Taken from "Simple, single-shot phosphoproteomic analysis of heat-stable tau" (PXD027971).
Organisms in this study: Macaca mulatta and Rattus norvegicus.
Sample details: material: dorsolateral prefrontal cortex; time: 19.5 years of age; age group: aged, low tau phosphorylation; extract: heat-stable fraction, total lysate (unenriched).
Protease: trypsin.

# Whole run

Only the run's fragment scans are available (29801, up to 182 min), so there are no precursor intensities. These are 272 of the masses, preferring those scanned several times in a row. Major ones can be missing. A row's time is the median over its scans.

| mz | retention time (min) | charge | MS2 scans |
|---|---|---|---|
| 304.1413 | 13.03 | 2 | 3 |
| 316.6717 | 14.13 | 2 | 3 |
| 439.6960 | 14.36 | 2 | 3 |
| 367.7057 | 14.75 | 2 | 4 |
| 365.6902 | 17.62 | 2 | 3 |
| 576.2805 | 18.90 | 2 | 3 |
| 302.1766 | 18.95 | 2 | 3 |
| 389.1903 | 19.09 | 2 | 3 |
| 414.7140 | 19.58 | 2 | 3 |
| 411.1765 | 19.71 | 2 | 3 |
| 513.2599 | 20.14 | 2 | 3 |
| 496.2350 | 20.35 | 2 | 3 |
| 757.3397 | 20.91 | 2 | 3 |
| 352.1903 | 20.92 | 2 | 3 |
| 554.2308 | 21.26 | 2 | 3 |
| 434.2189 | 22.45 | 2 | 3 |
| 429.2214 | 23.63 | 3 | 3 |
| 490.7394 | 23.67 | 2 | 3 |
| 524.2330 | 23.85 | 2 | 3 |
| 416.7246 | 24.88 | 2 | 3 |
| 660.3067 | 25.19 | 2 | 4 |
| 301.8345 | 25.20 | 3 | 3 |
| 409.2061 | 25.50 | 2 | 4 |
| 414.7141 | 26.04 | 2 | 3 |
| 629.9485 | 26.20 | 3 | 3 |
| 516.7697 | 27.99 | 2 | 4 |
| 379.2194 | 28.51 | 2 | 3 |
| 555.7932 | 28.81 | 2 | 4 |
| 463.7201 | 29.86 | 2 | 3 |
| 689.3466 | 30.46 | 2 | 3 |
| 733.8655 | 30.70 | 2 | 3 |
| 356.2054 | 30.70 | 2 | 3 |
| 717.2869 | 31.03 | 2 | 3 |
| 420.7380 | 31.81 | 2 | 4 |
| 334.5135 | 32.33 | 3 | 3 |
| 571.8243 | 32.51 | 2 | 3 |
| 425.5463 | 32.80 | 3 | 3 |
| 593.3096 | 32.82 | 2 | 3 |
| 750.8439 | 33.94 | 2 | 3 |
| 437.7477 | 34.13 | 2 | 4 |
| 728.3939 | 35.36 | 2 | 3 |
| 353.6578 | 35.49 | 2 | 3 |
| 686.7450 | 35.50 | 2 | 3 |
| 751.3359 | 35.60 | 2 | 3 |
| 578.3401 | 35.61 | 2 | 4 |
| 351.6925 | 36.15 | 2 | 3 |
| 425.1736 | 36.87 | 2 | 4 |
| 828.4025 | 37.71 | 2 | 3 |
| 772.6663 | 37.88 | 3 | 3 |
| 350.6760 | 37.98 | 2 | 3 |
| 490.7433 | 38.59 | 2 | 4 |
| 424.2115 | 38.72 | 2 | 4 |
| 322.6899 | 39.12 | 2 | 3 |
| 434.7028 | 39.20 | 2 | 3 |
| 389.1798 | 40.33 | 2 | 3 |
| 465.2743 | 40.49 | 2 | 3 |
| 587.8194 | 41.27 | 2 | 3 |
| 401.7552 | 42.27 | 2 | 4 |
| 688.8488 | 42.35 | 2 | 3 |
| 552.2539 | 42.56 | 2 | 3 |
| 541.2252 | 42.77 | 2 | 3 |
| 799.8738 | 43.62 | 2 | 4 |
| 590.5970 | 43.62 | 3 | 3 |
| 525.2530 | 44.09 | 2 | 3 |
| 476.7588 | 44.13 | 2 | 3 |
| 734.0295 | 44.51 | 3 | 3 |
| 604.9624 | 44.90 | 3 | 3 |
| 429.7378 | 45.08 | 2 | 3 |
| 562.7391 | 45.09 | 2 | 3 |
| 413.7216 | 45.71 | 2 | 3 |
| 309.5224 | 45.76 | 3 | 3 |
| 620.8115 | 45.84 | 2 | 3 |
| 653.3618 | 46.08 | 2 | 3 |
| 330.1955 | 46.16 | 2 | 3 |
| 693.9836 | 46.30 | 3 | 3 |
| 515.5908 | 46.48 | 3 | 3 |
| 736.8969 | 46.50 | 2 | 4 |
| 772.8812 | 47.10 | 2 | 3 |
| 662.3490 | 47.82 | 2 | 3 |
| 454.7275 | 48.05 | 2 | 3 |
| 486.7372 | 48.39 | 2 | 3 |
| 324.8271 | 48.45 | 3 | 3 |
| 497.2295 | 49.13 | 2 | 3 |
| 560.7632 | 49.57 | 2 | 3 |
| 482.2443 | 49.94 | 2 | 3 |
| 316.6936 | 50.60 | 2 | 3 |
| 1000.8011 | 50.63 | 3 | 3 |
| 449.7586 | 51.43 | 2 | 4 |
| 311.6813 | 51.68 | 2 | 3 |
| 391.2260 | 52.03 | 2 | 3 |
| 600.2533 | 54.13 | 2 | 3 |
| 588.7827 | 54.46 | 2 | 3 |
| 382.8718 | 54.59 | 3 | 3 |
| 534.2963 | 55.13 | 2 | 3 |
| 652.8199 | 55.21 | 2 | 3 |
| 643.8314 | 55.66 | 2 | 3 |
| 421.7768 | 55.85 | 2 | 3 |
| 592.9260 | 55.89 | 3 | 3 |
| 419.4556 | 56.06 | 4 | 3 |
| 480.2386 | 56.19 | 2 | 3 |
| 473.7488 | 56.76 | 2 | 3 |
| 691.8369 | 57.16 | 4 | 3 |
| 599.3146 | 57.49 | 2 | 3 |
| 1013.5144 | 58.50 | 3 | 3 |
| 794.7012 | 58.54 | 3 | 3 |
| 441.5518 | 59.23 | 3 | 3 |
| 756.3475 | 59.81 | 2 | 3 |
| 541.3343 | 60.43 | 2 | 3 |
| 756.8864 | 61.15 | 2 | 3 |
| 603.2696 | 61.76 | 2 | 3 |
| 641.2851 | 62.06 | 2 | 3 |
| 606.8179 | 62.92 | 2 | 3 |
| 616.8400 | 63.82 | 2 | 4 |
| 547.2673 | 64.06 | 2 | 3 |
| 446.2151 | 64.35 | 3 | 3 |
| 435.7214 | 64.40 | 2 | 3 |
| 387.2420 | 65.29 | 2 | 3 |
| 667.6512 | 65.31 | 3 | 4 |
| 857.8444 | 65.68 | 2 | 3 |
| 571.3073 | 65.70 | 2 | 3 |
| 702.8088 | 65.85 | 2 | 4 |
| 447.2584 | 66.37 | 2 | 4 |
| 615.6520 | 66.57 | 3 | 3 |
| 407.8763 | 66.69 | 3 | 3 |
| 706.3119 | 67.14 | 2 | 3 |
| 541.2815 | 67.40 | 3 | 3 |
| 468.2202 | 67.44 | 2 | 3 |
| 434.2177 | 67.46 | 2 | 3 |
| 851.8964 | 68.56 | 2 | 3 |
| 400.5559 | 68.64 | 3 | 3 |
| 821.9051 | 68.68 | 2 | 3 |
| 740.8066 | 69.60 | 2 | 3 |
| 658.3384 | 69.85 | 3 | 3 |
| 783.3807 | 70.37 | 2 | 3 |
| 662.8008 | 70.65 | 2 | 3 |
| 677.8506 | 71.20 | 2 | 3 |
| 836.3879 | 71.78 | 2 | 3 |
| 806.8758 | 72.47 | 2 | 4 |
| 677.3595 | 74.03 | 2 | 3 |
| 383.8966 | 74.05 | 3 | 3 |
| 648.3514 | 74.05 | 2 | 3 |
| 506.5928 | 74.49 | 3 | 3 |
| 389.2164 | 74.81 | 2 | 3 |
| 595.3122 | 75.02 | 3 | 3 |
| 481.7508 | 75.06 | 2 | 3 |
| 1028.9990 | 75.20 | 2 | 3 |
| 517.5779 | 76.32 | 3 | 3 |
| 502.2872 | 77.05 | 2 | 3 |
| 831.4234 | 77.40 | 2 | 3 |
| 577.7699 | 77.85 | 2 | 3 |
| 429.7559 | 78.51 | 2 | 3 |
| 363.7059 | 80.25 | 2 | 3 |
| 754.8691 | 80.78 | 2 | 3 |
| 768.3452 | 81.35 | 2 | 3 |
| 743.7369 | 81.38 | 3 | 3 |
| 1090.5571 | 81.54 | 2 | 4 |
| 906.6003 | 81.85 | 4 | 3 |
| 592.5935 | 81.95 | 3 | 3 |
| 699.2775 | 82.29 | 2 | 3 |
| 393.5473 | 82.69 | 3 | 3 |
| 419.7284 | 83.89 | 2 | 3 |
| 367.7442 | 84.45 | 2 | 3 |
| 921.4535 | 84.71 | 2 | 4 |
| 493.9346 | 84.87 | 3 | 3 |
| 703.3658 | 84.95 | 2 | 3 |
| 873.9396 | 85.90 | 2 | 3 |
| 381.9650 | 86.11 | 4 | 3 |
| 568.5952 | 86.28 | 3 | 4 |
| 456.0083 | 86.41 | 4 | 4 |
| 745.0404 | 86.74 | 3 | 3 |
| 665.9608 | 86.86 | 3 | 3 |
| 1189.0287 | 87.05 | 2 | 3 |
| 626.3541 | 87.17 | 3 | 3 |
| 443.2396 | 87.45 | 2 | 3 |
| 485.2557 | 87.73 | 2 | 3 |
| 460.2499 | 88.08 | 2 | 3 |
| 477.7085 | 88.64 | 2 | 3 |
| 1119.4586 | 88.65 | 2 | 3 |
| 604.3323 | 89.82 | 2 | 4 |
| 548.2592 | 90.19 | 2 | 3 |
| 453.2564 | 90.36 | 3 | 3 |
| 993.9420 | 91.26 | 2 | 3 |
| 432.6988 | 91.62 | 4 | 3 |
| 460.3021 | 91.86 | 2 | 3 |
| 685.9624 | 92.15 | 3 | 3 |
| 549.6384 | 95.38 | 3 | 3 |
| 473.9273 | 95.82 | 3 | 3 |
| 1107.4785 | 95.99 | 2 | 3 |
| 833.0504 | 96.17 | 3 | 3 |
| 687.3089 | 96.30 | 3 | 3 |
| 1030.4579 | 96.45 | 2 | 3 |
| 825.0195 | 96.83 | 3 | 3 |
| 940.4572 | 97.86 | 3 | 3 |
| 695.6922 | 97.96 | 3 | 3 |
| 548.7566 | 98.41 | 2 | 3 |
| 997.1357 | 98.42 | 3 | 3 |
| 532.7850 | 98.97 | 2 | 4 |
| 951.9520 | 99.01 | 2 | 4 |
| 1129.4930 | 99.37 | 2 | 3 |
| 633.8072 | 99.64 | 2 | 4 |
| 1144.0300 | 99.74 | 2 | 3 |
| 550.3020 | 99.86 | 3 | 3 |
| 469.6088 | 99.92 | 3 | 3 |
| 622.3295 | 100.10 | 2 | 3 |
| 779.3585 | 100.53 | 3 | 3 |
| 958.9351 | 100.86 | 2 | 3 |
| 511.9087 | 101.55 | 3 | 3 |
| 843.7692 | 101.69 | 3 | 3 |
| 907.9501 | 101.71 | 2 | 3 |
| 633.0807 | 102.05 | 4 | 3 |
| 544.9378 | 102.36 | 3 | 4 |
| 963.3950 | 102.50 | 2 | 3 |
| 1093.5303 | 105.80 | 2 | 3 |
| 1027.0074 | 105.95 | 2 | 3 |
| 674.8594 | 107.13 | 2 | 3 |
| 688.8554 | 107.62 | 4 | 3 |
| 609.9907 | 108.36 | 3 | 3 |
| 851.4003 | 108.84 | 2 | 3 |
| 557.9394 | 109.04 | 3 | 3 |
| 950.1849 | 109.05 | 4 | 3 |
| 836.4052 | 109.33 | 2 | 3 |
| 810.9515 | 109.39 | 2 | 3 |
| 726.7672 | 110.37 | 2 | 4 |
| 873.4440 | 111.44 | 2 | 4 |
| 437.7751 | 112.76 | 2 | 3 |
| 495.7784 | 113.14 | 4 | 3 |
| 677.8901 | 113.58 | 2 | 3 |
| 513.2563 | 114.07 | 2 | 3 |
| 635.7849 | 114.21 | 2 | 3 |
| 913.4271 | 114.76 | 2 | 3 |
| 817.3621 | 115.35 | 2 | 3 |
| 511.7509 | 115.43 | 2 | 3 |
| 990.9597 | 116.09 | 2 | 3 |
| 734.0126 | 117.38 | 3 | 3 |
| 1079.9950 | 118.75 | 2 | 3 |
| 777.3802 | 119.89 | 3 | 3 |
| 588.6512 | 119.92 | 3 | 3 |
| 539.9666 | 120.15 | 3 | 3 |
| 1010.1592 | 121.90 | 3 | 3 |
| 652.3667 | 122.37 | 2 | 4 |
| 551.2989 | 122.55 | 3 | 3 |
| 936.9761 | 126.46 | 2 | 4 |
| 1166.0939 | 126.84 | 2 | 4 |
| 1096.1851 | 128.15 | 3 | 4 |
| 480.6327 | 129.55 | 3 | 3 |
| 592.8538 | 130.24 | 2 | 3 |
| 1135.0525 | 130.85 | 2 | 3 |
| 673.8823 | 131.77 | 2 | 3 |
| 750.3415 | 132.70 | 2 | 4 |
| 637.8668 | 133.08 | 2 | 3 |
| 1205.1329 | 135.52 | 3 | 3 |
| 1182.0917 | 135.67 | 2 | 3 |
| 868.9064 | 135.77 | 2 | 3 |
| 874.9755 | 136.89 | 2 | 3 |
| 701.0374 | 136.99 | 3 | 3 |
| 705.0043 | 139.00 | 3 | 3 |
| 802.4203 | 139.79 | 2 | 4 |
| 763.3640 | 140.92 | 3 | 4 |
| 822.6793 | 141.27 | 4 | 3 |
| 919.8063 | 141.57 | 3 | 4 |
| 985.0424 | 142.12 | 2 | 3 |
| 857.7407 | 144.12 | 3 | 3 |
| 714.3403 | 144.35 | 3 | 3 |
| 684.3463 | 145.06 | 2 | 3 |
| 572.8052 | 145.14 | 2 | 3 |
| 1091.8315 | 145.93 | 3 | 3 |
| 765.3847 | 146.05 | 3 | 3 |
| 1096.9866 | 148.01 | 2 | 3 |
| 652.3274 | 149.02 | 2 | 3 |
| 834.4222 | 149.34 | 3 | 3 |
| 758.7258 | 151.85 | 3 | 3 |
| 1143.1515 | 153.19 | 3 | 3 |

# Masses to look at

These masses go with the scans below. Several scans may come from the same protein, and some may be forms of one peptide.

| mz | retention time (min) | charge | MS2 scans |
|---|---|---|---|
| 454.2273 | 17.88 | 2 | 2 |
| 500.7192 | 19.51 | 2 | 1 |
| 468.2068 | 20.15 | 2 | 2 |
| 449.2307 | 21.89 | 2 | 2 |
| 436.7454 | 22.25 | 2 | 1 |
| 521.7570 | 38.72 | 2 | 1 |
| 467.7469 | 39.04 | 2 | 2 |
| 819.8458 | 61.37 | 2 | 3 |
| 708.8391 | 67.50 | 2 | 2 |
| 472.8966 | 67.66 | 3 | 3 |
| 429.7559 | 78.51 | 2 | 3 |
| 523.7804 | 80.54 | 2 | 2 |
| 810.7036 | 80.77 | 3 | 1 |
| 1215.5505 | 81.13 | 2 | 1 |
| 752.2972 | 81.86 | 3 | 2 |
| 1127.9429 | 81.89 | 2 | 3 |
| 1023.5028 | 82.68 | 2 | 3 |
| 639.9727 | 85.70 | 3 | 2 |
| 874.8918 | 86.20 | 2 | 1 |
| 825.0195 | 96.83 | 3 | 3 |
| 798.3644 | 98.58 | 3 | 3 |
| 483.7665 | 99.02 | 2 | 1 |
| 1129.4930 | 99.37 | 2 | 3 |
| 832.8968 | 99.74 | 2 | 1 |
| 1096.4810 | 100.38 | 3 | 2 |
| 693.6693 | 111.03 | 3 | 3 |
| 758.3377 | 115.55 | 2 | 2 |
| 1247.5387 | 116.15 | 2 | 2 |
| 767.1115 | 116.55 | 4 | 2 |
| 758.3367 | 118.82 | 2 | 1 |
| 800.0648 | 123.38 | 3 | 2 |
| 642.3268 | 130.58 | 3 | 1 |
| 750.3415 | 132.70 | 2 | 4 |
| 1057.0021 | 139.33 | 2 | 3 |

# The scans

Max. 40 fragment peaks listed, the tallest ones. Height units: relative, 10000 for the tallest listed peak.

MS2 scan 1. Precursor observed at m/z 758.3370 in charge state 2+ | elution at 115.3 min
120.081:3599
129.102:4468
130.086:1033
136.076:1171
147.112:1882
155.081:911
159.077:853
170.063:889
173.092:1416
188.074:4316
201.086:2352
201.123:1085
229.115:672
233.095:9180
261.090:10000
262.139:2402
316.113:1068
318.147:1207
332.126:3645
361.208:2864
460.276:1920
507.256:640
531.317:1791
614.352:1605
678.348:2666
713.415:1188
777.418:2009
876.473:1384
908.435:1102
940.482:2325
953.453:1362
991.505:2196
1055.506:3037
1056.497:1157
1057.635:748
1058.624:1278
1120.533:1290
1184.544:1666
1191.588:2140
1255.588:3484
What each peak is:
261.09: b2
233.10: a2
129.10: y1-H2O
332.13: b3
1255.59: y11
1055.51: y9
361.21: y3
678.35: y6
262.14: y2
201.09: EA internal
940.48: y8
991.51: y9-CH4SO
1191.59: y11-CH4SO
777.42: y7
460.28: y4
147.11: y1
531.32: y5
1184.54: y10
614.35: y6-CH4SO
173.09: EA-CO internal
318.15: VM[+15.9949]A internal
713.42: y7-CH4SO
136.08: imm(Y)
316.11: AED internal
130.09: y1-NH3
Assignment: MEAEDYVM[+15.9949]AVVDK [99%]
Protein: Microtubule-associated protein 1B (EGK_16567, G7MU92)

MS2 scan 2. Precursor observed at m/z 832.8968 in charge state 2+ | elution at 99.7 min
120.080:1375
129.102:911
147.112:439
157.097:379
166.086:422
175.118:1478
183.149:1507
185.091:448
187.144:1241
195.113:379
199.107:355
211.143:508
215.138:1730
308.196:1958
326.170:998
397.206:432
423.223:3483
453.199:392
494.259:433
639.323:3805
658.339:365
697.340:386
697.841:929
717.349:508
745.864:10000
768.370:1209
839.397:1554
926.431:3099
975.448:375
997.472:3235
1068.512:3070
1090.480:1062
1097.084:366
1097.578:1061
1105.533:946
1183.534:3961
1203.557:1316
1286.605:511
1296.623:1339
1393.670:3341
What each peak is:
745.86: y14++
1183.53: y11
639.32: y5
423.22: PPID internal
1393.67: y13
997.47: y9
926.43: y8
1068.51: y10
308.20: PPI internal
839.40: y7
183.15: PI-CO internal
175.12: y1
120.08: imm(F)
1296.62: y12
768.37: y6
326.17: PID internal
211.14: PI internal
185.09: SP internal
494.26: PPIDA internal
397.21: PIDA internal
697.34: y13++
157.10: SP-CO internal
195.11: PP internal
Assignment: SSPPIDAASAEPYGFR [99%]
Protein: Microtubule-associated protein 1B (EGK_16567, G7MU92)

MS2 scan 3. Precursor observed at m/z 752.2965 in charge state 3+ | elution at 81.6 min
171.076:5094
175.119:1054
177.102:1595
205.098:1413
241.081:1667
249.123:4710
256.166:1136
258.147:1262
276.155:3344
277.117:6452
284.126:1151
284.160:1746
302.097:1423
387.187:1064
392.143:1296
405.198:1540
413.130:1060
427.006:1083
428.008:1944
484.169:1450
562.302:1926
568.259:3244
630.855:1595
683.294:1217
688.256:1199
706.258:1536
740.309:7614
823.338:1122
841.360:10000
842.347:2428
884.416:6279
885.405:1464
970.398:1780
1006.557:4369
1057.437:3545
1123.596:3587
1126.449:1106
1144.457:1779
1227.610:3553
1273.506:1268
What each peak is:
841.36: y7
740.31: y6
277.12: b2
249.12: a2
1057.44: y9
276.16: y2
568.26: y4
970.40: y8
1144.46: y10
177.10: GF-CO internal
405.20: y3
706.26: b7
302.10: DEG internal
205.10: GF internal
392.14: b3
1273.51: y11
258.15: y2-H2O
683.29: y5
688.26: b7-H2O
823.34: y7-H2O
1126.45: y10-H2O
387.19: y3-H2O
Assignment: FEDEGAGFEESSETGDYEEK [99%]
Protein: Microtubule-associated protein 1B (EGK_16567, G7MU92)

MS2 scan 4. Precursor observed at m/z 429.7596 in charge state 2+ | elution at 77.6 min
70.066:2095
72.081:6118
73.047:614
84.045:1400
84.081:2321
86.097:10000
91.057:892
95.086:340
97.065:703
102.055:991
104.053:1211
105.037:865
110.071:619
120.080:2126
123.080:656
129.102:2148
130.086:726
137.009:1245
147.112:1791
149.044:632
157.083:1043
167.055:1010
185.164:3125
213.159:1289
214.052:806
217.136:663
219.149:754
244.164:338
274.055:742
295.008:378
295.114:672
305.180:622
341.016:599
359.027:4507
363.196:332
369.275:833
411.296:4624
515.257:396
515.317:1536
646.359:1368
What each peak is:
86.10: imm(L/I)
72.08: imm(V)
185.16: a2
84.08: imm(K-NH3)
129.10: y1-H2O
70.07: imm(P)
147.11: y1
515.32: y5
646.36: y6
213.16: b2
104.05: imm(M)
130.09: y1-NH3
305.18: y3
Assignment: VIMPLASK [98%]
Protein: Biorientation of chromosomes in cell division 1 like 1 (BOD1L1, A0A1D5QXB9)

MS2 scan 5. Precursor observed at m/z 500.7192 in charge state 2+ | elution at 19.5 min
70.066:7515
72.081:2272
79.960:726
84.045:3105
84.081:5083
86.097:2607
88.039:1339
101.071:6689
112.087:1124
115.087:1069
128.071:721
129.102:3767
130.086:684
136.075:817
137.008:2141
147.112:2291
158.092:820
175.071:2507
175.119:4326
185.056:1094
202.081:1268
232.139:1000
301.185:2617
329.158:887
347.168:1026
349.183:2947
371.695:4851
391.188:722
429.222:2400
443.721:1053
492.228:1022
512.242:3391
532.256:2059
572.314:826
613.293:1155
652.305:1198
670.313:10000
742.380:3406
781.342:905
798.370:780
What each peak is:
670.31: y6
101.07: imm(Q)
175.12: y1
512.24: y4
84.05: imm(Q-NH3)
349.18: y3
175.07: a2
88.04: a1
652.31: y6-H2O
613.29: y5
112.09: imm(R-NH3)
185.06: b2-H2O
781.34: y7-NH3
158.09: y1-NH3
136.08: imm(Y)
798.37: y7
Assignment: DSQGTYSSR [99%]
Protein: Tankyrase 1 binding protein 1 (TNKS1BP1, F7E0V9)

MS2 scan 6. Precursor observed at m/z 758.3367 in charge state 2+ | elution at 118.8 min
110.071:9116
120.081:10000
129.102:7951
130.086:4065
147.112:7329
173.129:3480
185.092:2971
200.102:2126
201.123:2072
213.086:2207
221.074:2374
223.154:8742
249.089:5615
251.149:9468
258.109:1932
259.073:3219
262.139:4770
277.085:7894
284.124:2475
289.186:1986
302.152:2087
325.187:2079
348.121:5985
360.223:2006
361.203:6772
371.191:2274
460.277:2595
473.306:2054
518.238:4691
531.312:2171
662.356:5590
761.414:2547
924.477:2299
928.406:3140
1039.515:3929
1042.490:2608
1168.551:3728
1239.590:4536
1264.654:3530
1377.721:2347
The same precursor as scan 1, but 4 min later. A modification may sit on another residue here, which would move the fragments between the two sites. Recurring here: scan 1's y1, y2, y3, y4 and y5.
What each peak is:
129.10: y1-H2O
277.09: b2
147.11: y1
361.20: y3
348.12: b3
249.09: a2
662.36: y6
262.14: y2
1239.59: y11
130.09: y1-NH3
1039.52: y9
1168.55: y10
259.07: b2-H2O
460.28: y4
761.41: y7
284.12: b3-CH4SO
924.48: y8
213.09: b2-CH4SO
531.31: y5
302.15: VMA internal
Assignment: M[+15.9949]EAEDYVMAVVDK [99%]
Protein: Microtubule-associated protein 1B (EGK_16567, G7MU92)

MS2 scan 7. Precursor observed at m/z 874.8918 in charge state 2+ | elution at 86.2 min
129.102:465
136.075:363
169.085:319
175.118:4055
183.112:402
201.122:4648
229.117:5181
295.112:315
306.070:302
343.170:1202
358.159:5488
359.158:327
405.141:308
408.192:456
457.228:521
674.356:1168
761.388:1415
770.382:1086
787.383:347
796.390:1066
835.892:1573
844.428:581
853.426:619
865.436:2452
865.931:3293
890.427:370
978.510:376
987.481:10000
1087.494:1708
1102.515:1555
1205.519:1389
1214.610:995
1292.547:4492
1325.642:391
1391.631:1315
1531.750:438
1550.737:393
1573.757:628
What each peak is:
987.48: y10
358.16: b3
229.12: b2
201.12: a2
1292.55: y13
175.12: y1
1102.52: y11
761.39: y8
1205.52: y12
674.36: y7
457.23: b4
890.43: y9
405.14: VSCD internal
Assignment: DLEVSCDPESGGSQGLR [99%]
Protein: Tankyrase 1 binding protein 1 (TNKS1BP1, F7E0V9)

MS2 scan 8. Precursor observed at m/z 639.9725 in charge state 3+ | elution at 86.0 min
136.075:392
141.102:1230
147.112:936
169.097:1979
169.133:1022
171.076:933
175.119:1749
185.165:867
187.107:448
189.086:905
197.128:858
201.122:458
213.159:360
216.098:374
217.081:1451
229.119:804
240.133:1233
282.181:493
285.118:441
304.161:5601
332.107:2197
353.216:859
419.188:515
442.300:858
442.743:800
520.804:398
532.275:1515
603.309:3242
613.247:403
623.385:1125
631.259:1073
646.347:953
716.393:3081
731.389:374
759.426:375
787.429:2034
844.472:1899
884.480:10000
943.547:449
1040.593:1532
What each peak is:
884.48: y8
304.16: y2
603.31: y5
716.39: y6
332.11: b3
787.43: y7
169.10: PA internal
175.12: y1
532.28: y4
217.08: b2
141.10: PA-CO internal
631.26: b6
189.09: a2
353.22: PALA internal
229.12: VE internal
442.74: y8++
419.19: y3
282.18: PAL internal
201.12: VE-CO internal
613.25: b6-H2O
216.10: SQ internal
Assignment: TDDVEATSSQPALALDER [99%]
Protein: Microtubule-associated protein 1B (EGK_16567, G7MU92)

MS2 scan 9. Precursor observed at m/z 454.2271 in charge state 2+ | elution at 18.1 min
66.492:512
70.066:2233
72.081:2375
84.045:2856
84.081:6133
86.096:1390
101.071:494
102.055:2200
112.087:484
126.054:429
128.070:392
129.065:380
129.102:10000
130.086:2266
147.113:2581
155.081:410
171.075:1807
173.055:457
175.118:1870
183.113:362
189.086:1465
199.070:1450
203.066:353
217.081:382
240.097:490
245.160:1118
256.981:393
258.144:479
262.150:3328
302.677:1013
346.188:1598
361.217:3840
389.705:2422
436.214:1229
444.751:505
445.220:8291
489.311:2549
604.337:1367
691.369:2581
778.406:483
What each peak is:
445.22: p-H2O++
84.08: imm(K-NH3)
361.22: y3
262.15: y2
84.05: imm(E-H2O)
691.37: y6
489.31: y4
389.71: y7++
72.08: imm(V)
102.06: a1
175.12: y1
346.19: y6++
189.09: a2
199.07: b2-H2O
604.34: y5
245.16: y4++
302.68: y5++
112.09: imm(R-NH3)
778.41: y7
217.08: b2
203.07: SD internal
Assignment: ESSDKVSR [99%]
Protein: Microtubule-associated protein 1B (EGK_16567, G7MU92)

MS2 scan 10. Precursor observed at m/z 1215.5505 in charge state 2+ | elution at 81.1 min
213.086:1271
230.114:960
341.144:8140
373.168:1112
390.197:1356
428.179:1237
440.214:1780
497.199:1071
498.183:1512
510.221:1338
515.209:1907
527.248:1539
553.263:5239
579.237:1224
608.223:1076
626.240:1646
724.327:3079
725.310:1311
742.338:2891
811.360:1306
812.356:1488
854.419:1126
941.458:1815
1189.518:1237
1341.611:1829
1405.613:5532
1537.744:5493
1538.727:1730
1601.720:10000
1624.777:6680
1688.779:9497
What each peak is:
1601.72: y14
1688.78: y15
341.14: PDQ internal
1624.78: y15-CH4SO
1405.61: y12
1537.74: y14-CH4SO
553.26: y4
724.33: b7-H2O
742.34: b7
515.21: b5
1341.61: y12-CH4SO
941.46: y8
440.21: PDQV internal
626.24: b6-NH3
527.25: PDQVS internal
498.18: b5-NH3
812.36: b8-NH3
390.20: y3
725.31: b7-NH3
811.36: b8-H2O
213.09: PD internal
428.18: SPDQ internal
1189.52: y10
854.42: y7
373.17: y3-NH3
497.20: b5-H2O
Assignment: QSSPDQVSPVSEM[+15.9949]TSTSLYQDK [90%]
Protein: Microtubule-associated protein 1B (EGK_16567, G7MU92)

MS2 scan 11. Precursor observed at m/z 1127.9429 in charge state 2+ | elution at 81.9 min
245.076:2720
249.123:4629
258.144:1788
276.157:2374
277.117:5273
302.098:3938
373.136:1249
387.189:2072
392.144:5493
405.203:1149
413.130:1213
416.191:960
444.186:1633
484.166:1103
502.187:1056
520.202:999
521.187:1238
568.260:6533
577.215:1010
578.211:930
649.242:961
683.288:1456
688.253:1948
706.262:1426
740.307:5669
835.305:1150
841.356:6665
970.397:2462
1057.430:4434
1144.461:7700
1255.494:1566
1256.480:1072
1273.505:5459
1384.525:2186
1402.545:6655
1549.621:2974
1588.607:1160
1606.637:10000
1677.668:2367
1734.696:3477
Same neutral mass as scan 3, in a different charge state and at about the same time. Shared peaks include scan 3's y4, y5, y6, y7, y8, y9, y10 and y11.
What each peak is:
1606.64: y14
1144.46: y10
841.36: y7
1402.55: y12
568.26: y4
740.31: y6
392.14: b3
1273.51: y11
277.12: b2
249.12: a2
1057.43: y9
302.10: DEG internal
1734.70: y16
1549.62: y13
245.08: ED internal
970.40: y8
276.16: y2
1677.67: y15
1384.53: y12-H2O
387.19: y3-H2O
688.25: b7-H2O
258.14: y2-H2O
1255.49: y11-H2O
683.29: y5
706.26: b7
373.14: DEGA internal
521.19: b4
1256.48: y11-NH3
649.24: b6
578.21: b5
Assignment: FEDEGAGFEESSETGDYEEK [99%]
Protein: Microtubule-associated protein 1B (EGK_16567, G7MU92)

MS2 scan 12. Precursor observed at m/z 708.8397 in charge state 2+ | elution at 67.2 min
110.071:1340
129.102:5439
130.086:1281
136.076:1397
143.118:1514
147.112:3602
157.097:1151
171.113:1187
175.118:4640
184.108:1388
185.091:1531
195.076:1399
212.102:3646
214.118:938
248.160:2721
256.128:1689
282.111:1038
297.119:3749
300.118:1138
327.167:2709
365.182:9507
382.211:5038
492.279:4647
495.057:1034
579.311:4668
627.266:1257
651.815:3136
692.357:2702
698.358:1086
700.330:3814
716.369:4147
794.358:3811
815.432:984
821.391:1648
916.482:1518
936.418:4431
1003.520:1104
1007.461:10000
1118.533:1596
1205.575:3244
What each peak is:
129.10: y1-H2O
579.31: y5
492.28: y4
716.37: y6
700.33: p-NH3++
212.10: b2
147.11: y1
1205.58: y11
651.82: y12++
248.16: y2
1118.53: y10
185.09: PS internal
916.48: y8
195.08: b2-NH3
184.11: a2
110.07: imm(H)
130.09: y1-NH3
627.27: b12-NH3++
157.10: PS-CO internal
300.12: PSD internal
1003.52: y9
698.36: y6-H2O
282.11: b3-NH3
815.43: y7
Assignment: NPSDSTVHSPFTK [99%]
Protein: UBA domain-containing protein (EGK_01352, G7MDT8)

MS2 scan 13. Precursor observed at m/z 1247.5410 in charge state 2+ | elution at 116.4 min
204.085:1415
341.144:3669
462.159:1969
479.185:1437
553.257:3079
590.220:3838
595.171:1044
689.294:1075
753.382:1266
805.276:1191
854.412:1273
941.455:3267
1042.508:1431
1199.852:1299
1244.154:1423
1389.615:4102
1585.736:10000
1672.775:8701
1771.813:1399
Relative to scan 10, the neutral mass is about 63.98 Da heavier. Recurring here: scan 10's y4, y7 and y8.
What each peak is:
1585.74: y14
1672.78: y15
1389.62: y12
341.14: PDQ internal
941.46: y8
553.26: y4
1042.51: y9
1771.81: y16
854.41: y7
753.38: y6
805.28: b7-NH3
595.17: b5
Assignment: QSS[+79.9663]PDQVSPVSEMTSTSLYQDK [70%]; or QS[+79.9663]SPDQVSPVSEMTSTSLYQDK [15%]
The peaks do not settle the modification site.
Protein: Microtubule-associated protein 1B (EGK_16567, G7MU92)

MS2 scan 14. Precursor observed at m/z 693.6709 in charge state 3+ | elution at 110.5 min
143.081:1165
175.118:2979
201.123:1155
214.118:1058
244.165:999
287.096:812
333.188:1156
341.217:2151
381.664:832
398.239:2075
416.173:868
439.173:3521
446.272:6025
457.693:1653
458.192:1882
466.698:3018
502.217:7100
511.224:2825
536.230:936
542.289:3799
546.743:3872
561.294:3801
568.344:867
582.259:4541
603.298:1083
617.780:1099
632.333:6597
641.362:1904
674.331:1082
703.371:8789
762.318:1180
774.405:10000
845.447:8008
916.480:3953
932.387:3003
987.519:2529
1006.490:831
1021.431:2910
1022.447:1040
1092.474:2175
What each peak is:
774.41: y8
703.37: y7
845.45: y9
502.22: b9-H2O++
632.33: y6
446.27: y4
582.26: b11++
916.48: y10
546.74: b10++
561.29: y5
439.17: b3
466.70: b8-H2O++
932.39: b8-H2O
175.12: y1
1021.43: b9
511.22: b9++
987.52: y11
1092.47: b10
762.32: b6
143.08: AA internal
333.19: y3
201.12: IS internal
617.78: b12++
214.12: AAA internal
536.23: b4
416.17: b7-H2O++
381.66: b6++
Assignment: [+42.0106]-MHQPPESTAAAAAAAADISAR [99%]
Protein: TSC22 domain family protein 1 (TSC22D1, A0A1D5RDM4)

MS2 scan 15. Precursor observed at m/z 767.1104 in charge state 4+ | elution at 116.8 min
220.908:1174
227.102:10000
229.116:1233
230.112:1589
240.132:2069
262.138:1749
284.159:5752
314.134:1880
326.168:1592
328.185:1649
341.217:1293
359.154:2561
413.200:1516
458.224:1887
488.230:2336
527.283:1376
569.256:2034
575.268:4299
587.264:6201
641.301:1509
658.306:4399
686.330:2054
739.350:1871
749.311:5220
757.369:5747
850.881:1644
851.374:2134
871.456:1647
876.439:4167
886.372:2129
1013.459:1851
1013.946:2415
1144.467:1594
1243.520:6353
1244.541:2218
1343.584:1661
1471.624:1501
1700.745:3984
What each peak is:
227.10: PE internal
1243.52: y11
587.26: b6
284.16: PVS internal
757.37: b8
749.31: y7
575.27: y5
1700.75: y15
359.15: TQE internal
488.23: y4
886.37: y8
240.13: b3-H2O
686.33: b7
569.26: b6-H2O
458.22: b5
314.13: SPE internal
739.35: b8-H2O
1013.46: y18++
262.14: y2
328.19: EVV internal
850.88: y15++
1144.47: y10
326.17: PEV internal
230.11: TQ internal
413.20: VSPE internal
1471.62: y13
229.12: EV internal
Assignment: VSAEAEVAPVSPEVTQEVVEEHCASPEDK [99%]
Protein: Microtubule-associated protein 1B (EGK_16567, G7MU92)

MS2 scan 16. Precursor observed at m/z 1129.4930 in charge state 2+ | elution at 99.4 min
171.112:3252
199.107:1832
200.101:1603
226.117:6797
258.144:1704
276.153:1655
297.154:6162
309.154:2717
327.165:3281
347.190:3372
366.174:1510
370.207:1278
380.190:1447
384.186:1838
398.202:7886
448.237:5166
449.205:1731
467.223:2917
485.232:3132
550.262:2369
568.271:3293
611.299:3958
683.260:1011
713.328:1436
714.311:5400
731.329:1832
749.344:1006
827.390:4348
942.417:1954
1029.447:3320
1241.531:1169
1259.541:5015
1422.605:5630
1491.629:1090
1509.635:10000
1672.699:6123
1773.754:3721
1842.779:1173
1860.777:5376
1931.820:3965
What each peak is:
1509.64: y13
398.20: b4
226.12: PQ internal
297.15: PQA internal
1672.70: y14
1422.61: y12
714.31: y6
1860.78: y16
448.24: y4
1259.54: y11
827.39: y7
1931.82: y17
611.30: y5
1773.75: y15
347.19: y3
1029.45: y9
568.27: b6-H2O
327.17: b3
171.11: a2
485.23: b5
467.22: b5-H2O
309.15: b3-H2O
942.42: y8
384.19: PQAS internal
199.11: b2
731.33: b7-H2O
258.14: y2-H2O
276.15: y2
200.10: QA internal
380.19: b4-H2O
370.21: a4
1842.78: y16-H2O
1241.53: y11-H2O
1491.63: y13-H2O
749.34: b7
Assignment: TPQASTYSYETSDLCYTAEK [99%]
Protein: Microtubule-associated protein 1B (EGK_16567, G7MU92)

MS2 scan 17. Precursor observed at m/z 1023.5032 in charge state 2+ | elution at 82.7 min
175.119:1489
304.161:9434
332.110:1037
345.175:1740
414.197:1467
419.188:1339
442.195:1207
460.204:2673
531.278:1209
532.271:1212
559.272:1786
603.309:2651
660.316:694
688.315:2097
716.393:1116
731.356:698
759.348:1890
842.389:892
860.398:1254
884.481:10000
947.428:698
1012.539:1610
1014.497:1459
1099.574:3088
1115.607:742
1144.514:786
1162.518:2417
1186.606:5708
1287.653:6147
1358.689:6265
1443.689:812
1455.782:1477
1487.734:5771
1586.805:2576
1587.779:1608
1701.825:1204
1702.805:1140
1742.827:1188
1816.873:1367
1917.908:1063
Compared with scan 8, this peptide measures about 128.10 Da heavier. The peaks in common include that scan's y1, y2, y3, y4, y5, y6 and y8. Shifted by that mass: that scan's b2 to 345.18 (b3 here), b3 to 460.20 (b4 here), b6 to 759.35 (b7 here).
What each peak is:
884.48: y8
304.16: y2
1358.69: y13
1287.65: y12
1487.73: y14
1186.61: y11
1099.57: y10
460.20: b4
603.31: y5
1586.81: y15
1162.52: b11
688.32: b6
759.35: b7
559.27: b5
345.18: b3
1012.54: y9
175.12: y1
1014.50: p-H2O++
419.19: y3
860.40: b8
532.27: y4
531.28: a5
442.20: b4-H2O
1701.83: y16
1742.83: b17
716.39: y6
1917.91: y18
332.11: TDD internal
842.39: b8-H2O
1443.69: b14
1144.51: b11-H2O
731.36: a7
947.43: b9
660.32: a6
Assignment: KTDDVEATSSQPALALDER [99%]
Protein: Microtubule-associated protein 1B (EGK_16567, G7MU92)

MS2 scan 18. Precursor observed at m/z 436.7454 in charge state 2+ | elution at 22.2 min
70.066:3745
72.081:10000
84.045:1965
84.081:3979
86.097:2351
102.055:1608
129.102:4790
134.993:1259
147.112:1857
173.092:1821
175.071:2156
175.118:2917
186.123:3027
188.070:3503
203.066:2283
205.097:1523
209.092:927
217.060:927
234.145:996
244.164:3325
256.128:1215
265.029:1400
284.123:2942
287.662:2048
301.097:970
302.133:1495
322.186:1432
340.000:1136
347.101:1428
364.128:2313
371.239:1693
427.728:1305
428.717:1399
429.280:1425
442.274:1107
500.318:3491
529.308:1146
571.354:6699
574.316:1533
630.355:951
What each peak is:
72.08: imm(V)
571.35: y6
129.10: y1-H2O
84.08: imm(K-NH3)
70.07: imm(P)
500.32: y5
244.16: y2
186.12: GK internal
284.12: b3-H2O
203.07: b2
175.07: a2
147.11: y1
302.13: b3
429.28: y4
Assignment: DSVAAGKPK [99%]
Protein: a variant or close relative of Microtubule-associated protein 1B (EGK_16567, G7MU92)

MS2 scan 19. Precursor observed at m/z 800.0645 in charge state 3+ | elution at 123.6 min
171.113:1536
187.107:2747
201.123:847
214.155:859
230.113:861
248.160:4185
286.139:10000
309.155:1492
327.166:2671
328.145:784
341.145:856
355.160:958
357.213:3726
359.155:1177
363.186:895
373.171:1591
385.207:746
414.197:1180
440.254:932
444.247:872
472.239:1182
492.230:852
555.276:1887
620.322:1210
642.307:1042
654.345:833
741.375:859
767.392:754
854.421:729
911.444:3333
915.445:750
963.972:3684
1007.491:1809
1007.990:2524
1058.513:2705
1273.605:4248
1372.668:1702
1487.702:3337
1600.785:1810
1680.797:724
What each peak is:
286.14: b3
1273.61: y11
248.16: y2
357.21: a4
963.97: y17++
1487.70: y13
911.44: y8
187.11: VS internal
1058.51: y9
327.17: PTQ internal
1007.99: y18++ isotope
555.28: PTQID internal
1600.79: y14
1007.49: y18++
1372.67: y12
373.17: KED internal
171.11: b2
309.16: PTQ-H2O internal
620.32: y5
472.24: b5
414.20: SPTQ internal
359.16: GDVS internal
355.16: KED-H2O internal
363.19: y3
444.25: a5
230.11: TQ internal
492.23: y4
654.35: PTQIDV internal
767.39: y6
915.45: y16++
385.21: b4
854.42: y7
Assignment: LGDVSPTQIDVSQFGSFKEDTK [99%]
Protein: Microtubule-associated protein 1B (EGK_16567, G7MU92)

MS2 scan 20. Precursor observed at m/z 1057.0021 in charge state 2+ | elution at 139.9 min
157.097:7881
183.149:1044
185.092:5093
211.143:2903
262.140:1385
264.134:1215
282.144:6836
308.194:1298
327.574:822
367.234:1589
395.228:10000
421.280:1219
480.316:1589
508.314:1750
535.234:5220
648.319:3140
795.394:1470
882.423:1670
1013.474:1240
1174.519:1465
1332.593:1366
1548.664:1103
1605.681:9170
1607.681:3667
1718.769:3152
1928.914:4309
What each peak is:
395.23: b4
1605.68: y15
157.10: a2
282.14: b3
535.23: y5
185.09: b2
1928.91: y18
1718.77: y16
648.32: y6
211.14: PL internal
508.31: b5
882.42: y8
367.23: a4
480.32: a5
795.39: y7
1174.52: y10
262.14: y2
1332.59: y12
308.19: PPL internal
1013.47: y19++
421.28: PPLI internal
264.13: b3-H2O
1548.66: y14
183.15: PL-CO internal
Assignment: SPPLIGSESAYESFLSADDK [99%]
Protein: Microtubule-associated protein 1B (EGK_16567, G7MU92)

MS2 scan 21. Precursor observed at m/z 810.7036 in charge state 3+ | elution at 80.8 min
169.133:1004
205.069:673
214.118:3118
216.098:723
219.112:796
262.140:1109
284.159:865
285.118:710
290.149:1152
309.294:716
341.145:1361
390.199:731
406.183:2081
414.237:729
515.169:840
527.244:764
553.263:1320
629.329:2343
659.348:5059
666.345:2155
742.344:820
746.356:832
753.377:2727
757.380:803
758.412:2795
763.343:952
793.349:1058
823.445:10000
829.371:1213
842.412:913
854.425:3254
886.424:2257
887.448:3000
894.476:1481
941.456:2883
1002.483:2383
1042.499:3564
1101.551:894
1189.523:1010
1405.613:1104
The same neutral mass as scan 10, at another charge and at about the same time. Recurring here: scan 10's y3, y4, y7, y8 and y12.
What each peak is:
1042.50: y9
854.43: y7
941.46: y8
753.38: y6
666.35: y5
341.15: PDQ internal
553.26: y4
829.37: b8
262.14: y2
1405.61: y12
284.16: VSP internal
527.24: PDQVS internal
390.20: y3
216.10: b2
285.12: b3-H2O
Assignment: QSSPDQVSPVSEM[+15.9949]TSTSLYQDK [99%]
Protein: Microtubule-associated protein 1B (EGK_16567, G7MU92)

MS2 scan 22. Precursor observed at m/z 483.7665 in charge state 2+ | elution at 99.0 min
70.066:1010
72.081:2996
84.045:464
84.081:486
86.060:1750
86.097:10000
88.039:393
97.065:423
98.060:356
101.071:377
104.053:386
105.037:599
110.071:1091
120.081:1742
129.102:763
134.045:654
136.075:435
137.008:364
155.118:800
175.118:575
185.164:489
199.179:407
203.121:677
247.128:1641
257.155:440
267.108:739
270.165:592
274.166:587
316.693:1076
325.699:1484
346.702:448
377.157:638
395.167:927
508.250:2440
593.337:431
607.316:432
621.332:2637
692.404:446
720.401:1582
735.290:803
What each peak is: nothing assigned
Assignment: no reliable match

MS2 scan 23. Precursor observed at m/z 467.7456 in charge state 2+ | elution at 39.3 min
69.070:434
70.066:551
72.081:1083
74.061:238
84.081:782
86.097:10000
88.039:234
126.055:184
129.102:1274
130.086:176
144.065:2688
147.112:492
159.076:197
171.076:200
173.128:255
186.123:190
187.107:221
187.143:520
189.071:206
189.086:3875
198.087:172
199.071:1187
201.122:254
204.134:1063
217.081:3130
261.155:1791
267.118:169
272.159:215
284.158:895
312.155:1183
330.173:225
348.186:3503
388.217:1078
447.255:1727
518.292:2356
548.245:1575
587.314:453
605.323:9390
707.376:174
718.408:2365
What each peak is:
86.10: imm(L/I)
605.32: y7
189.09: a2
348.19: y4
217.08: b2
718.41: y8
518.29: y6
261.16: y3
447.26: y5
129.10: y1-H2O
199.07: b2-H2O
312.16: b3-H2O
72.08: imm(V)
204.13: y2
84.08: imm(K-NH3)
147.11: y1
173.13: IS-CO internal
201.12: IS internal
74.06: imm(T)
88.04: a1
330.17: y4-H2O
187.11: y2-NH3
272.16: ISA internal
159.08: SA internal
186.12: y2-H2O
130.09: y1-NH3
Assignment: DTISAVSGGK [99%]
Protein: Microtubule-associated protein 1B (EGK_16567, G7MU92)

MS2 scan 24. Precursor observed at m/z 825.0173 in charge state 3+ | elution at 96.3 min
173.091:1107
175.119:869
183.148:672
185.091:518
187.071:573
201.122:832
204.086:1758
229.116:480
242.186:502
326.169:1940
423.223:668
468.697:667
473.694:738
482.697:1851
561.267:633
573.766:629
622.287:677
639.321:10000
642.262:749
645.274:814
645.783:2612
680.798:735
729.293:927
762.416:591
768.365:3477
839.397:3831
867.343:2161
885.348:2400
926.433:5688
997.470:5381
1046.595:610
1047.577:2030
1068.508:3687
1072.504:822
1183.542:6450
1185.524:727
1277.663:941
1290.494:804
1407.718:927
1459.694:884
Against scan 2, the neutral mass is about 808.25 Da heavier. Recurring here: scan 2's y1, y5, y6, y7, y8, y9, y10 and y11.
What each peak is:
639.32: y5
1183.54: y11
926.43: y8
997.47: y9
839.40: y7
1068.51: y10
768.37: y6
885.35: b9-H3PO4
326.17: PID internal
173.09: b2
729.29: b7
175.12: y1
201.12: ID-CO internal
1290.49: b12
642.26: b6
622.29: y5-NH3
423.22: PPID internal
187.07: DA internal
229.12: ID internal
Assignment: TAAC[+57.0215]HTSSS[+79.9663]PPIDAASAEPYGFR [75%]; or TAAC[+57.0215]HTSS[+79.9663]SPPIDAASAEPYGFR [25%]
The peaks do not settle the modification site.
Protein: Microtubule-associated protein 1B (EGK_16567, G7MU92)

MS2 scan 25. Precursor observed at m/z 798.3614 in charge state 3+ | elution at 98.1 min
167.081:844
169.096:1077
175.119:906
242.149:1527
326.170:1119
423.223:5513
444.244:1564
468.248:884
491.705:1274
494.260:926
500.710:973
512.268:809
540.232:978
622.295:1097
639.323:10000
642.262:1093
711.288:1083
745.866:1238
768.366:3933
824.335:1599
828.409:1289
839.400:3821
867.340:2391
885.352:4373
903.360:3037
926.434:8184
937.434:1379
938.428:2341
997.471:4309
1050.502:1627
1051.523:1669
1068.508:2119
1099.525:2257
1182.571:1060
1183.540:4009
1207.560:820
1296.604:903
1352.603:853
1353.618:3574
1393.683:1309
Relative to scan 2, the neutral mass is about 728.28 Da heavier. Shared peaks include that scan's y6, y7, y8, y9, y10, y11, y13 and y14++.
What each peak is:
639.32: y5
926.43: y8
423.22: PPID internal
885.35: b9-H2O
997.47: y9
1183.54: y11
768.37: y6
839.40: y7
903.36: b9
1068.51: y10
1050.50: y10-H2O
1393.68: y13
491.71: b10-H2O++
745.87: y14++
326.17: PID internal
622.30: y5-NH3
642.26: b6
711.29: b7-H2O
540.23: b11-H2O++
500.71: b10++
494.26: PPIDA internal
175.12: y1
Assignment: TAAC[+57.0215]HTSSSPPIDAASAEPYGFR [90%]
Protein: Microtubule-associated protein 1B (EGK_16567, G7MU92)

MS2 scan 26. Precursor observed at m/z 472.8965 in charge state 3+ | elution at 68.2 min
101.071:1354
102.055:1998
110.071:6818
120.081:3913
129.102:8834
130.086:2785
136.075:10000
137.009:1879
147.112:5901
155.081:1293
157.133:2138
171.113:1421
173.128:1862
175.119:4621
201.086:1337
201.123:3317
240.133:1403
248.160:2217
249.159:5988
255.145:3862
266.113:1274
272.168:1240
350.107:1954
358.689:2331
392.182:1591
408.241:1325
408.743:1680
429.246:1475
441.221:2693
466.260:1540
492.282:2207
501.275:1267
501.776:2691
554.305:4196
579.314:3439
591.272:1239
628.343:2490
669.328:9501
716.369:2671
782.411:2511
The same neutral mass as scan 12, at another charge. Recurring here: scan 12's y1, y2, y4, y5 and y6.
What each peak is:
129.10: y1-H2O
110.07: imm(H)
147.11: y1
120.08: imm(F)
579.31: y5
130.09: y1-NH3
716.37: y6
358.69: y6++
248.16: y2
492.28: y4
Assignment: NPSDSTVHSPFTK [90%]
Protein: UBA domain-containing protein (EGK_01352, G7MDT8)
Probable co-eluting peptide: YLDIHER, charge 2, m/z 473.24; its peaks: y1 175.12, b3 392.18, y3 441.22, y4 554.31, y5 669.33, y6 782.41

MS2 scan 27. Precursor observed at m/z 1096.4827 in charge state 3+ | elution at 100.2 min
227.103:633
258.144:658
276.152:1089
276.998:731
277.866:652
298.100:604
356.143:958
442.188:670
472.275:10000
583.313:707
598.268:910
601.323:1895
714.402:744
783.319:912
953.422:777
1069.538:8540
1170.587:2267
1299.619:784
What each peak is:
472.28: y4
1069.54: y9
1170.59: y10
601.32: y5
276.15: y2
356.14: PEE internal
783.32: b8
598.27: PEELE internal
714.40: y6
583.31: y5-H2O
258.14: y2-H2O
227.10: PE internal
Assignment: PAESPDEGITTTEGEGEC[+57.0215]EQTPEELEPVEK [60%]
Protein: Microtubule-associated protein 1B (EGK_16567, G7MU92), if the peptide is right

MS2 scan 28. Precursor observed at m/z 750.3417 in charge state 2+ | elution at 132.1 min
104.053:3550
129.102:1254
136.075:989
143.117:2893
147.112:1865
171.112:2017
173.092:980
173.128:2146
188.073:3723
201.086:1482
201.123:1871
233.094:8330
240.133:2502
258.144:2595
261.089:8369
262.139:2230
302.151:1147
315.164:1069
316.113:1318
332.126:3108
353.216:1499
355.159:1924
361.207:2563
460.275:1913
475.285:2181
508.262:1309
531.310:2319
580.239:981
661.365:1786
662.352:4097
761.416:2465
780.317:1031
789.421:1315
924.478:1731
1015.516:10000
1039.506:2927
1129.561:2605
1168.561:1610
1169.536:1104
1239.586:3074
Relative to scan 6, the neutral mass is about 15.99 Da lighter. The peaks in common include that scan's y4, y5, y6, y7, y8, y9, y10 and y11. Shifted by that mass: scan 6's b2 to 261.09, b3 to 332.13.
What each peak is:
261.09: b2
233.09: a2
662.35: y6
104.05: imm(M)
332.13: b3
1239.59: y11
1039.51: y9
143.12: AV-CO internal
361.21: y3
761.42: y7
531.31: y5
262.14: y2
171.11: AV internal
460.28: y4
147.11: y1
924.48: y8
1168.56: y10
201.09: EA internal
316.11: AED internal
129.10: y1-H2O
302.15: VMA internal
136.08: imm(Y)
173.09: EA-CO internal
Assignment: MEAEDYVMAVVDK [99%]
Protein: Microtubule-associated protein 1B (EGK_16567, G7MU92)

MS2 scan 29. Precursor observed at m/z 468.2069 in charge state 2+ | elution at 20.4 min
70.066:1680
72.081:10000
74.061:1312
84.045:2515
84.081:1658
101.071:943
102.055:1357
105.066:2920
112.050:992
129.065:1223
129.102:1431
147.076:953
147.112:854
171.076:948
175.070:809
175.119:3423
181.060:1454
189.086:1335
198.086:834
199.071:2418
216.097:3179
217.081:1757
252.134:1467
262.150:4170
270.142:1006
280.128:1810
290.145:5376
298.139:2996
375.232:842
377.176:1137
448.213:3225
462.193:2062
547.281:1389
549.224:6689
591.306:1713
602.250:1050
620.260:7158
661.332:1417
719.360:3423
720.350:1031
What each peak is:
72.08: imm(V)
620.26: y6
549.22: y5
290.15: y2
175.12: y1
216.10: ASG internal
298.14: b3-H2O
84.05: imm(E-H2O)
199.07: b2-H2O
462.19: y4
217.08: b2
102.06: a1
189.09: a2
602.25: y6-H2O
198.09: ASG-H2O internal
Assignment: ESVASGDDR [99%]
Protein: Microtubule-associated protein 1B (EGK_16567, G7MU92)

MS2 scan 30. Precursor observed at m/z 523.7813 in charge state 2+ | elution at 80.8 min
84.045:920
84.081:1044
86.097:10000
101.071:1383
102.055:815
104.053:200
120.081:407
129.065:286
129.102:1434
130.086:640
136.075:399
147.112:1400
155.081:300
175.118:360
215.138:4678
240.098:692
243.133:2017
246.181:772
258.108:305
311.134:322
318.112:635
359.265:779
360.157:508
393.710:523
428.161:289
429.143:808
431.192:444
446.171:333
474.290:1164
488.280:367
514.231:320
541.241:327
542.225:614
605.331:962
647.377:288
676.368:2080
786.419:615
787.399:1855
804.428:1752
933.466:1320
What each peak is:
86.10: imm(L/I)
215.14: a2
676.37: y6
243.13: b2
787.40: y7-NH3
804.43: y7
129.10: y1-H2O
147.11: y1
101.07: imm(Q)
933.47: y8
474.29: y4
84.08: imm(K-NH3)
605.33: y5
84.05: imm(E-H2O)
102.06: imm(E)
359.27: y3
246.18: y2
240.10: EQ-H2O internal
130.09: y1-NH3
318.11: AMD internal
786.42: y7-H2O
393.71: y7-H2O++
360.16: MDL internal
431.19: AMDL internal
446.17: QAMD internal
258.11: EQ internal
104.05: imm(M)
Assignment: IEQAMDLVK [99%]
Protein: TSC22 domain family protein 1 (TSC22D1, A0A1D5RDM4) (or a close relative)

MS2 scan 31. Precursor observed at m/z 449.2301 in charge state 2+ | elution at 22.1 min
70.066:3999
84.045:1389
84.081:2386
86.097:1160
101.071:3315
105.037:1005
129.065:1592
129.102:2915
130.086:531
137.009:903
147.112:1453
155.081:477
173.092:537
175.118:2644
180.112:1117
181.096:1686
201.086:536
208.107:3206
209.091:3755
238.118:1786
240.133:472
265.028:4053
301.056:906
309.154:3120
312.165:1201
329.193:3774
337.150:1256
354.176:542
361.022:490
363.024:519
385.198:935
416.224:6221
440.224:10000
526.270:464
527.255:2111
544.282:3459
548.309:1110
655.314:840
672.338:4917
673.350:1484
What each peak is:
440.22: p-H2O++
416.22: y4
672.34: y7
70.07: imm(P)
329.19: y3
209.09: b2-NH3
544.28: y5
101.07: a1
208.11: b2-H2O
175.12: y1
527.26: y5-NH3
129.07: GA internal
84.05: imm(Q-NH3)
337.15: b4-NH3
312.17: y3-NH3
385.20: y8++
655.31: y7-NH3
354.18: b4
155.08: PG internal
526.27: y5-H2O
Assignment: QPGAQSPGR [99%]
Protein: Microtubule-associated protein 1B (EGK_16567, G7MU92)

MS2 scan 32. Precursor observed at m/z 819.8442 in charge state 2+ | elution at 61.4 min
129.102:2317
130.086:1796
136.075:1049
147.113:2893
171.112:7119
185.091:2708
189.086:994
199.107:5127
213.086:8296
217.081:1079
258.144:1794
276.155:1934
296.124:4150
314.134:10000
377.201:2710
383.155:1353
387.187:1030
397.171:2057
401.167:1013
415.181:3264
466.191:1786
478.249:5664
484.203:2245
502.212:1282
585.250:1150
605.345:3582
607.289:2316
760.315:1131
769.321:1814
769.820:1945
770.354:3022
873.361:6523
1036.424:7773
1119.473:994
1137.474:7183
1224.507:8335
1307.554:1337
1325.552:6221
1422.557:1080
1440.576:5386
What each peak is:
314.13: b3
1224.51: y10
213.09: PD internal
1036.42: y8
1137.47: y9
171.11: a2
873.36: y7
1325.55: y11
478.25: y4
1440.58: y12
199.11: b2
296.12: b3-H2O
415.18: b4
770.35: y6
147.11: y1
377.20: y3
185.09: PD-CO internal
129.10: y1-H2O
607.29: y5
484.20: b5-H2O
397.17: b4-H2O
769.82: y13++ isotope
276.16: y2
769.32: y13++
130.09: y1-NH3
258.14: y2-H2O
502.21: b5
585.25: b6-H2O
760.32: y13-H2O++
1422.56: y12-H2O
217.08: DT internal
136.08: imm(Y)
387.19: a4
401.17: PDTS internal
189.09: TS internal
Assignment: TPDTSTYCYETTEK [99%]
Protein: Microtubule-associated protein 1B (EGK_16567, G7MU92)

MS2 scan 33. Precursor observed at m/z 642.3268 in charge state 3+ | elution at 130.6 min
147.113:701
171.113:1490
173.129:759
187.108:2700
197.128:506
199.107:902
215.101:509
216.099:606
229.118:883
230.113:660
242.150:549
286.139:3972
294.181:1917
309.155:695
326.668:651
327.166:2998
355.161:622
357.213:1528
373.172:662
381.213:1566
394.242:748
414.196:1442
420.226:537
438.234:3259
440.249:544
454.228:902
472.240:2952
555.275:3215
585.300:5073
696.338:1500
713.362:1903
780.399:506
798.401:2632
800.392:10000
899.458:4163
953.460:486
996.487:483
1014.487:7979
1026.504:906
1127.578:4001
Compared with scan 19, this peptide measures about 473.21 Da lighter. The peaks in common include scan 19's b2, b3 and b5. Moved by the same mass: scan 19's y5 to 147.11 (y1 here), y6 to 294.18 (y2 here), y7 to 381.21 (y3 here), y8 to 438.23 (y4 here), y9 to 585.30 (y5 here).
What each peak is:
800.39: y7
1014.49: y9
585.30: y5
899.46: y8
1127.58: y10
286.14: b3
438.23: y4
555.28: PTQID internal
327.17: PTQ internal
472.24: b5
187.11: VS internal
798.40: b8
294.18: y2
713.36: y6
381.21: y3
696.34: y6-NH3
171.11: b2
414.20: SPTQ internal
1026.50: b10
199.11: PT internal
454.23: b5-H2O
229.12: ID internal
147.11: y1
309.16: PTQ-H2O internal
230.11: TQ internal
216.10: SQ internal
242.15: QI internal
440.25: PTQI internal
420.23: y4-H2O
215.10: DV internal
996.49: y9-H2O
Assignment: LGDVSPTQIDVSQFGSFK [98%]
Protein: Microtubule-associated protein 1B (EGK_16567, G7MU92)

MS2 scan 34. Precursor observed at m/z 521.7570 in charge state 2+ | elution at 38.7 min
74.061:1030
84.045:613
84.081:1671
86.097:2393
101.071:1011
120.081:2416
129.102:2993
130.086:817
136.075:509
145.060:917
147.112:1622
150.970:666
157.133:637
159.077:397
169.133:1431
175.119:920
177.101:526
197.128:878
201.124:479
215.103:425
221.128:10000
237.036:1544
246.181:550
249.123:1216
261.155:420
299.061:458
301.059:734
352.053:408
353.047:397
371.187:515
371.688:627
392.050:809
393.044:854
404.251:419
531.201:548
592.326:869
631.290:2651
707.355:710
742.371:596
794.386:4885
What each peak is:
221.13: a2
794.39: y8
129.10: y1-H2O
120.08: imm(F)
84.08: imm(K-NH3)
147.11: y1
249.12: b2
74.06: a1
592.33: y6
130.09: y1-NH3
707.36: y7
246.18: y2
404.25: y4
159.08: SA internal
Assignment: TFSDSTSAVK [99%]
Protein: Microtubule-associated protein 1B (EGK_16567, G7MU92)

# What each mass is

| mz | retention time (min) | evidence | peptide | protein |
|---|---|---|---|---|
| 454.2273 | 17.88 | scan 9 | ESSDKVSR | Microtubule-associated protein 1B (G7MU92) |
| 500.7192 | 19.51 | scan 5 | DSQGTYSSR | TNKS1BP1 |
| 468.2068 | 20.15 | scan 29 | ESVASGDDR | Microtubule-associated protein 1B (G7MU92) |
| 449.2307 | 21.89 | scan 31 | QPGAQSPGR | Microtubule-associated protein 1B (G7MU92) |
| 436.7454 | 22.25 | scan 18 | DSVAAGKPK | a variant or close relative of Microtubule-associated protein 1B (G7MU92) |
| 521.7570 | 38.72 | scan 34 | TFSDSTSAVK | Microtubule-associated protein 1B (G7MU92) |
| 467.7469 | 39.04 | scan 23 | DTISAVSGGK | Microtubule-associated protein 1B (G7MU92) |
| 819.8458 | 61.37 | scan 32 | TPDTSTYCYETTEK | Microtubule-associated protein 1B (G7MU92) |
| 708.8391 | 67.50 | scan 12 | NPSDSTVHSPFTK | UBA domain-containing protein (G7MDT8) |
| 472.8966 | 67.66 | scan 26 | NPSDSTVHSPFTK | UBA domain-containing protein (G7MDT8) |
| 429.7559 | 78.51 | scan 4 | VIMPLASK | BOD1L1 |
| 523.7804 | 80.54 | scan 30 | IEQAMDLVK | TSC22D1 (or a close relative) |
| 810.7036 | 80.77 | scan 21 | QSSPDQVSPVSEM[+15.9949]TSTSLYQDK | Microtubule-associated protein 1B (G7MU92) |
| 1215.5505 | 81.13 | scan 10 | QSSPDQVSPVSEM[+15.9949]TSTSLYQDK | Microtubule-associated protein 1B (G7MU92) |
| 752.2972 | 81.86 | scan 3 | FEDEGAGFEESSETGDYEEK | Microtubule-associated protein 1B (G7MU92) |
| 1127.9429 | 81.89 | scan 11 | FEDEGAGFEESSETGDYEEK | Microtubule-associated protein 1B (G7MU92) |
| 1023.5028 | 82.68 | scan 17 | KTDDVEATSSQPALALDER | Microtubule-associated protein 1B (G7MU92) |
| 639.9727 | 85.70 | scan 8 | TDDVEATSSQPALALDER | Microtubule-associated protein 1B (G7MU92) |
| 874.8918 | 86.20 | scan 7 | DLEVSCDPESGGSQGLR | TNKS1BP1 |
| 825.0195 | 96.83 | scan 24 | TAAC[+57.0215]HTSSS[+79.9663]PPIDAASAEPYGFR (site uncertain) | Microtubule-associated protein 1B (G7MU92) |
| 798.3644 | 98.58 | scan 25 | TAAC[+57.0215]HTSSSPPIDAASAEPYGFR | Microtubule-associated protein 1B (G7MU92) |
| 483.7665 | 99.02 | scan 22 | unknown | - |
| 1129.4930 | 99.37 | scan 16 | TPQASTYSYETSDLCYTAEK | Microtubule-associated protein 1B (G7MU92) |
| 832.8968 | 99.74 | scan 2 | SSPPIDAASAEPYGFR | Microtubule-associated protein 1B (G7MU92) |
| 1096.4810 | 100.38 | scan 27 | PAESPDEGITTTEGEGEC[+57.0215]EQTPEELEPVEK (uncertain) | Microtubule-associated protein 1B (G7MU92), if the peptide is right |
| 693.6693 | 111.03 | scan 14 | [+42.0106]-MHQPPESTAAAAAAAADISAR | TSC22D1 |
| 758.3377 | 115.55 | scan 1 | MEAEDYVM[+15.9949]AVVDK | Microtubule-associated protein 1B (G7MU92) |
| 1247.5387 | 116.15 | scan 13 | QSS[+79.9663]PDQVSPVSEMTSTSLYQDK (site uncertain) | Microtubule-associated protein 1B (G7MU92) |
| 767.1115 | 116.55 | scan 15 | VSAEAEVAPVSPEVTQEVVEEHCASPEDK | Microtubule-associated protein 1B (G7MU92) |
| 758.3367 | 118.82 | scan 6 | M[+15.9949]EAEDYVMAVVDK | Microtubule-associated protein 1B (G7MU92) |
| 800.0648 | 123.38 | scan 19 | LGDVSPTQIDVSQFGSFKEDTK | Microtubule-associated protein 1B (G7MU92) |
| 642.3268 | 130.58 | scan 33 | LGDVSPTQIDVSQFGSFK | Microtubule-associated protein 1B (G7MU92) |
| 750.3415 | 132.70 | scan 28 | MEAEDYVMAVVDK | Microtubule-associated protein 1B (G7MU92) |
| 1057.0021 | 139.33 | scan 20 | SPPLIGSESAYESFLSADDK | Microtubule-associated protein 1B (G7MU92) |

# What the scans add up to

- Scans 1, 2, 3, 6, 8, 9, 10, 11, 13, 15, 16, 17, 18, 19, 20, 21, 23, 24, 25, 28, 29, 31, 32, 33 and 34: 19 peptides of Microtubule-associated protein 1B (EGK_16567, G7MU92) or of its close relatives. Scan 27 may belong here too.
- Scans 5 and 7: 2 peptides of Tankyrase 1 binding protein 1 (TNKS1BP1, F7E0V9). These scans cover residues 852-860 and 1321-1337 of its 1731 residues.
- Scans 14 and 30: 2 peptides of TSC22 domain family protein 1 (TSC22D1, A0A1D5RDM4). These scans cover residues 1-21 and 977-985 of its 1066 residues. 1 of the peptides could also come from a close relative.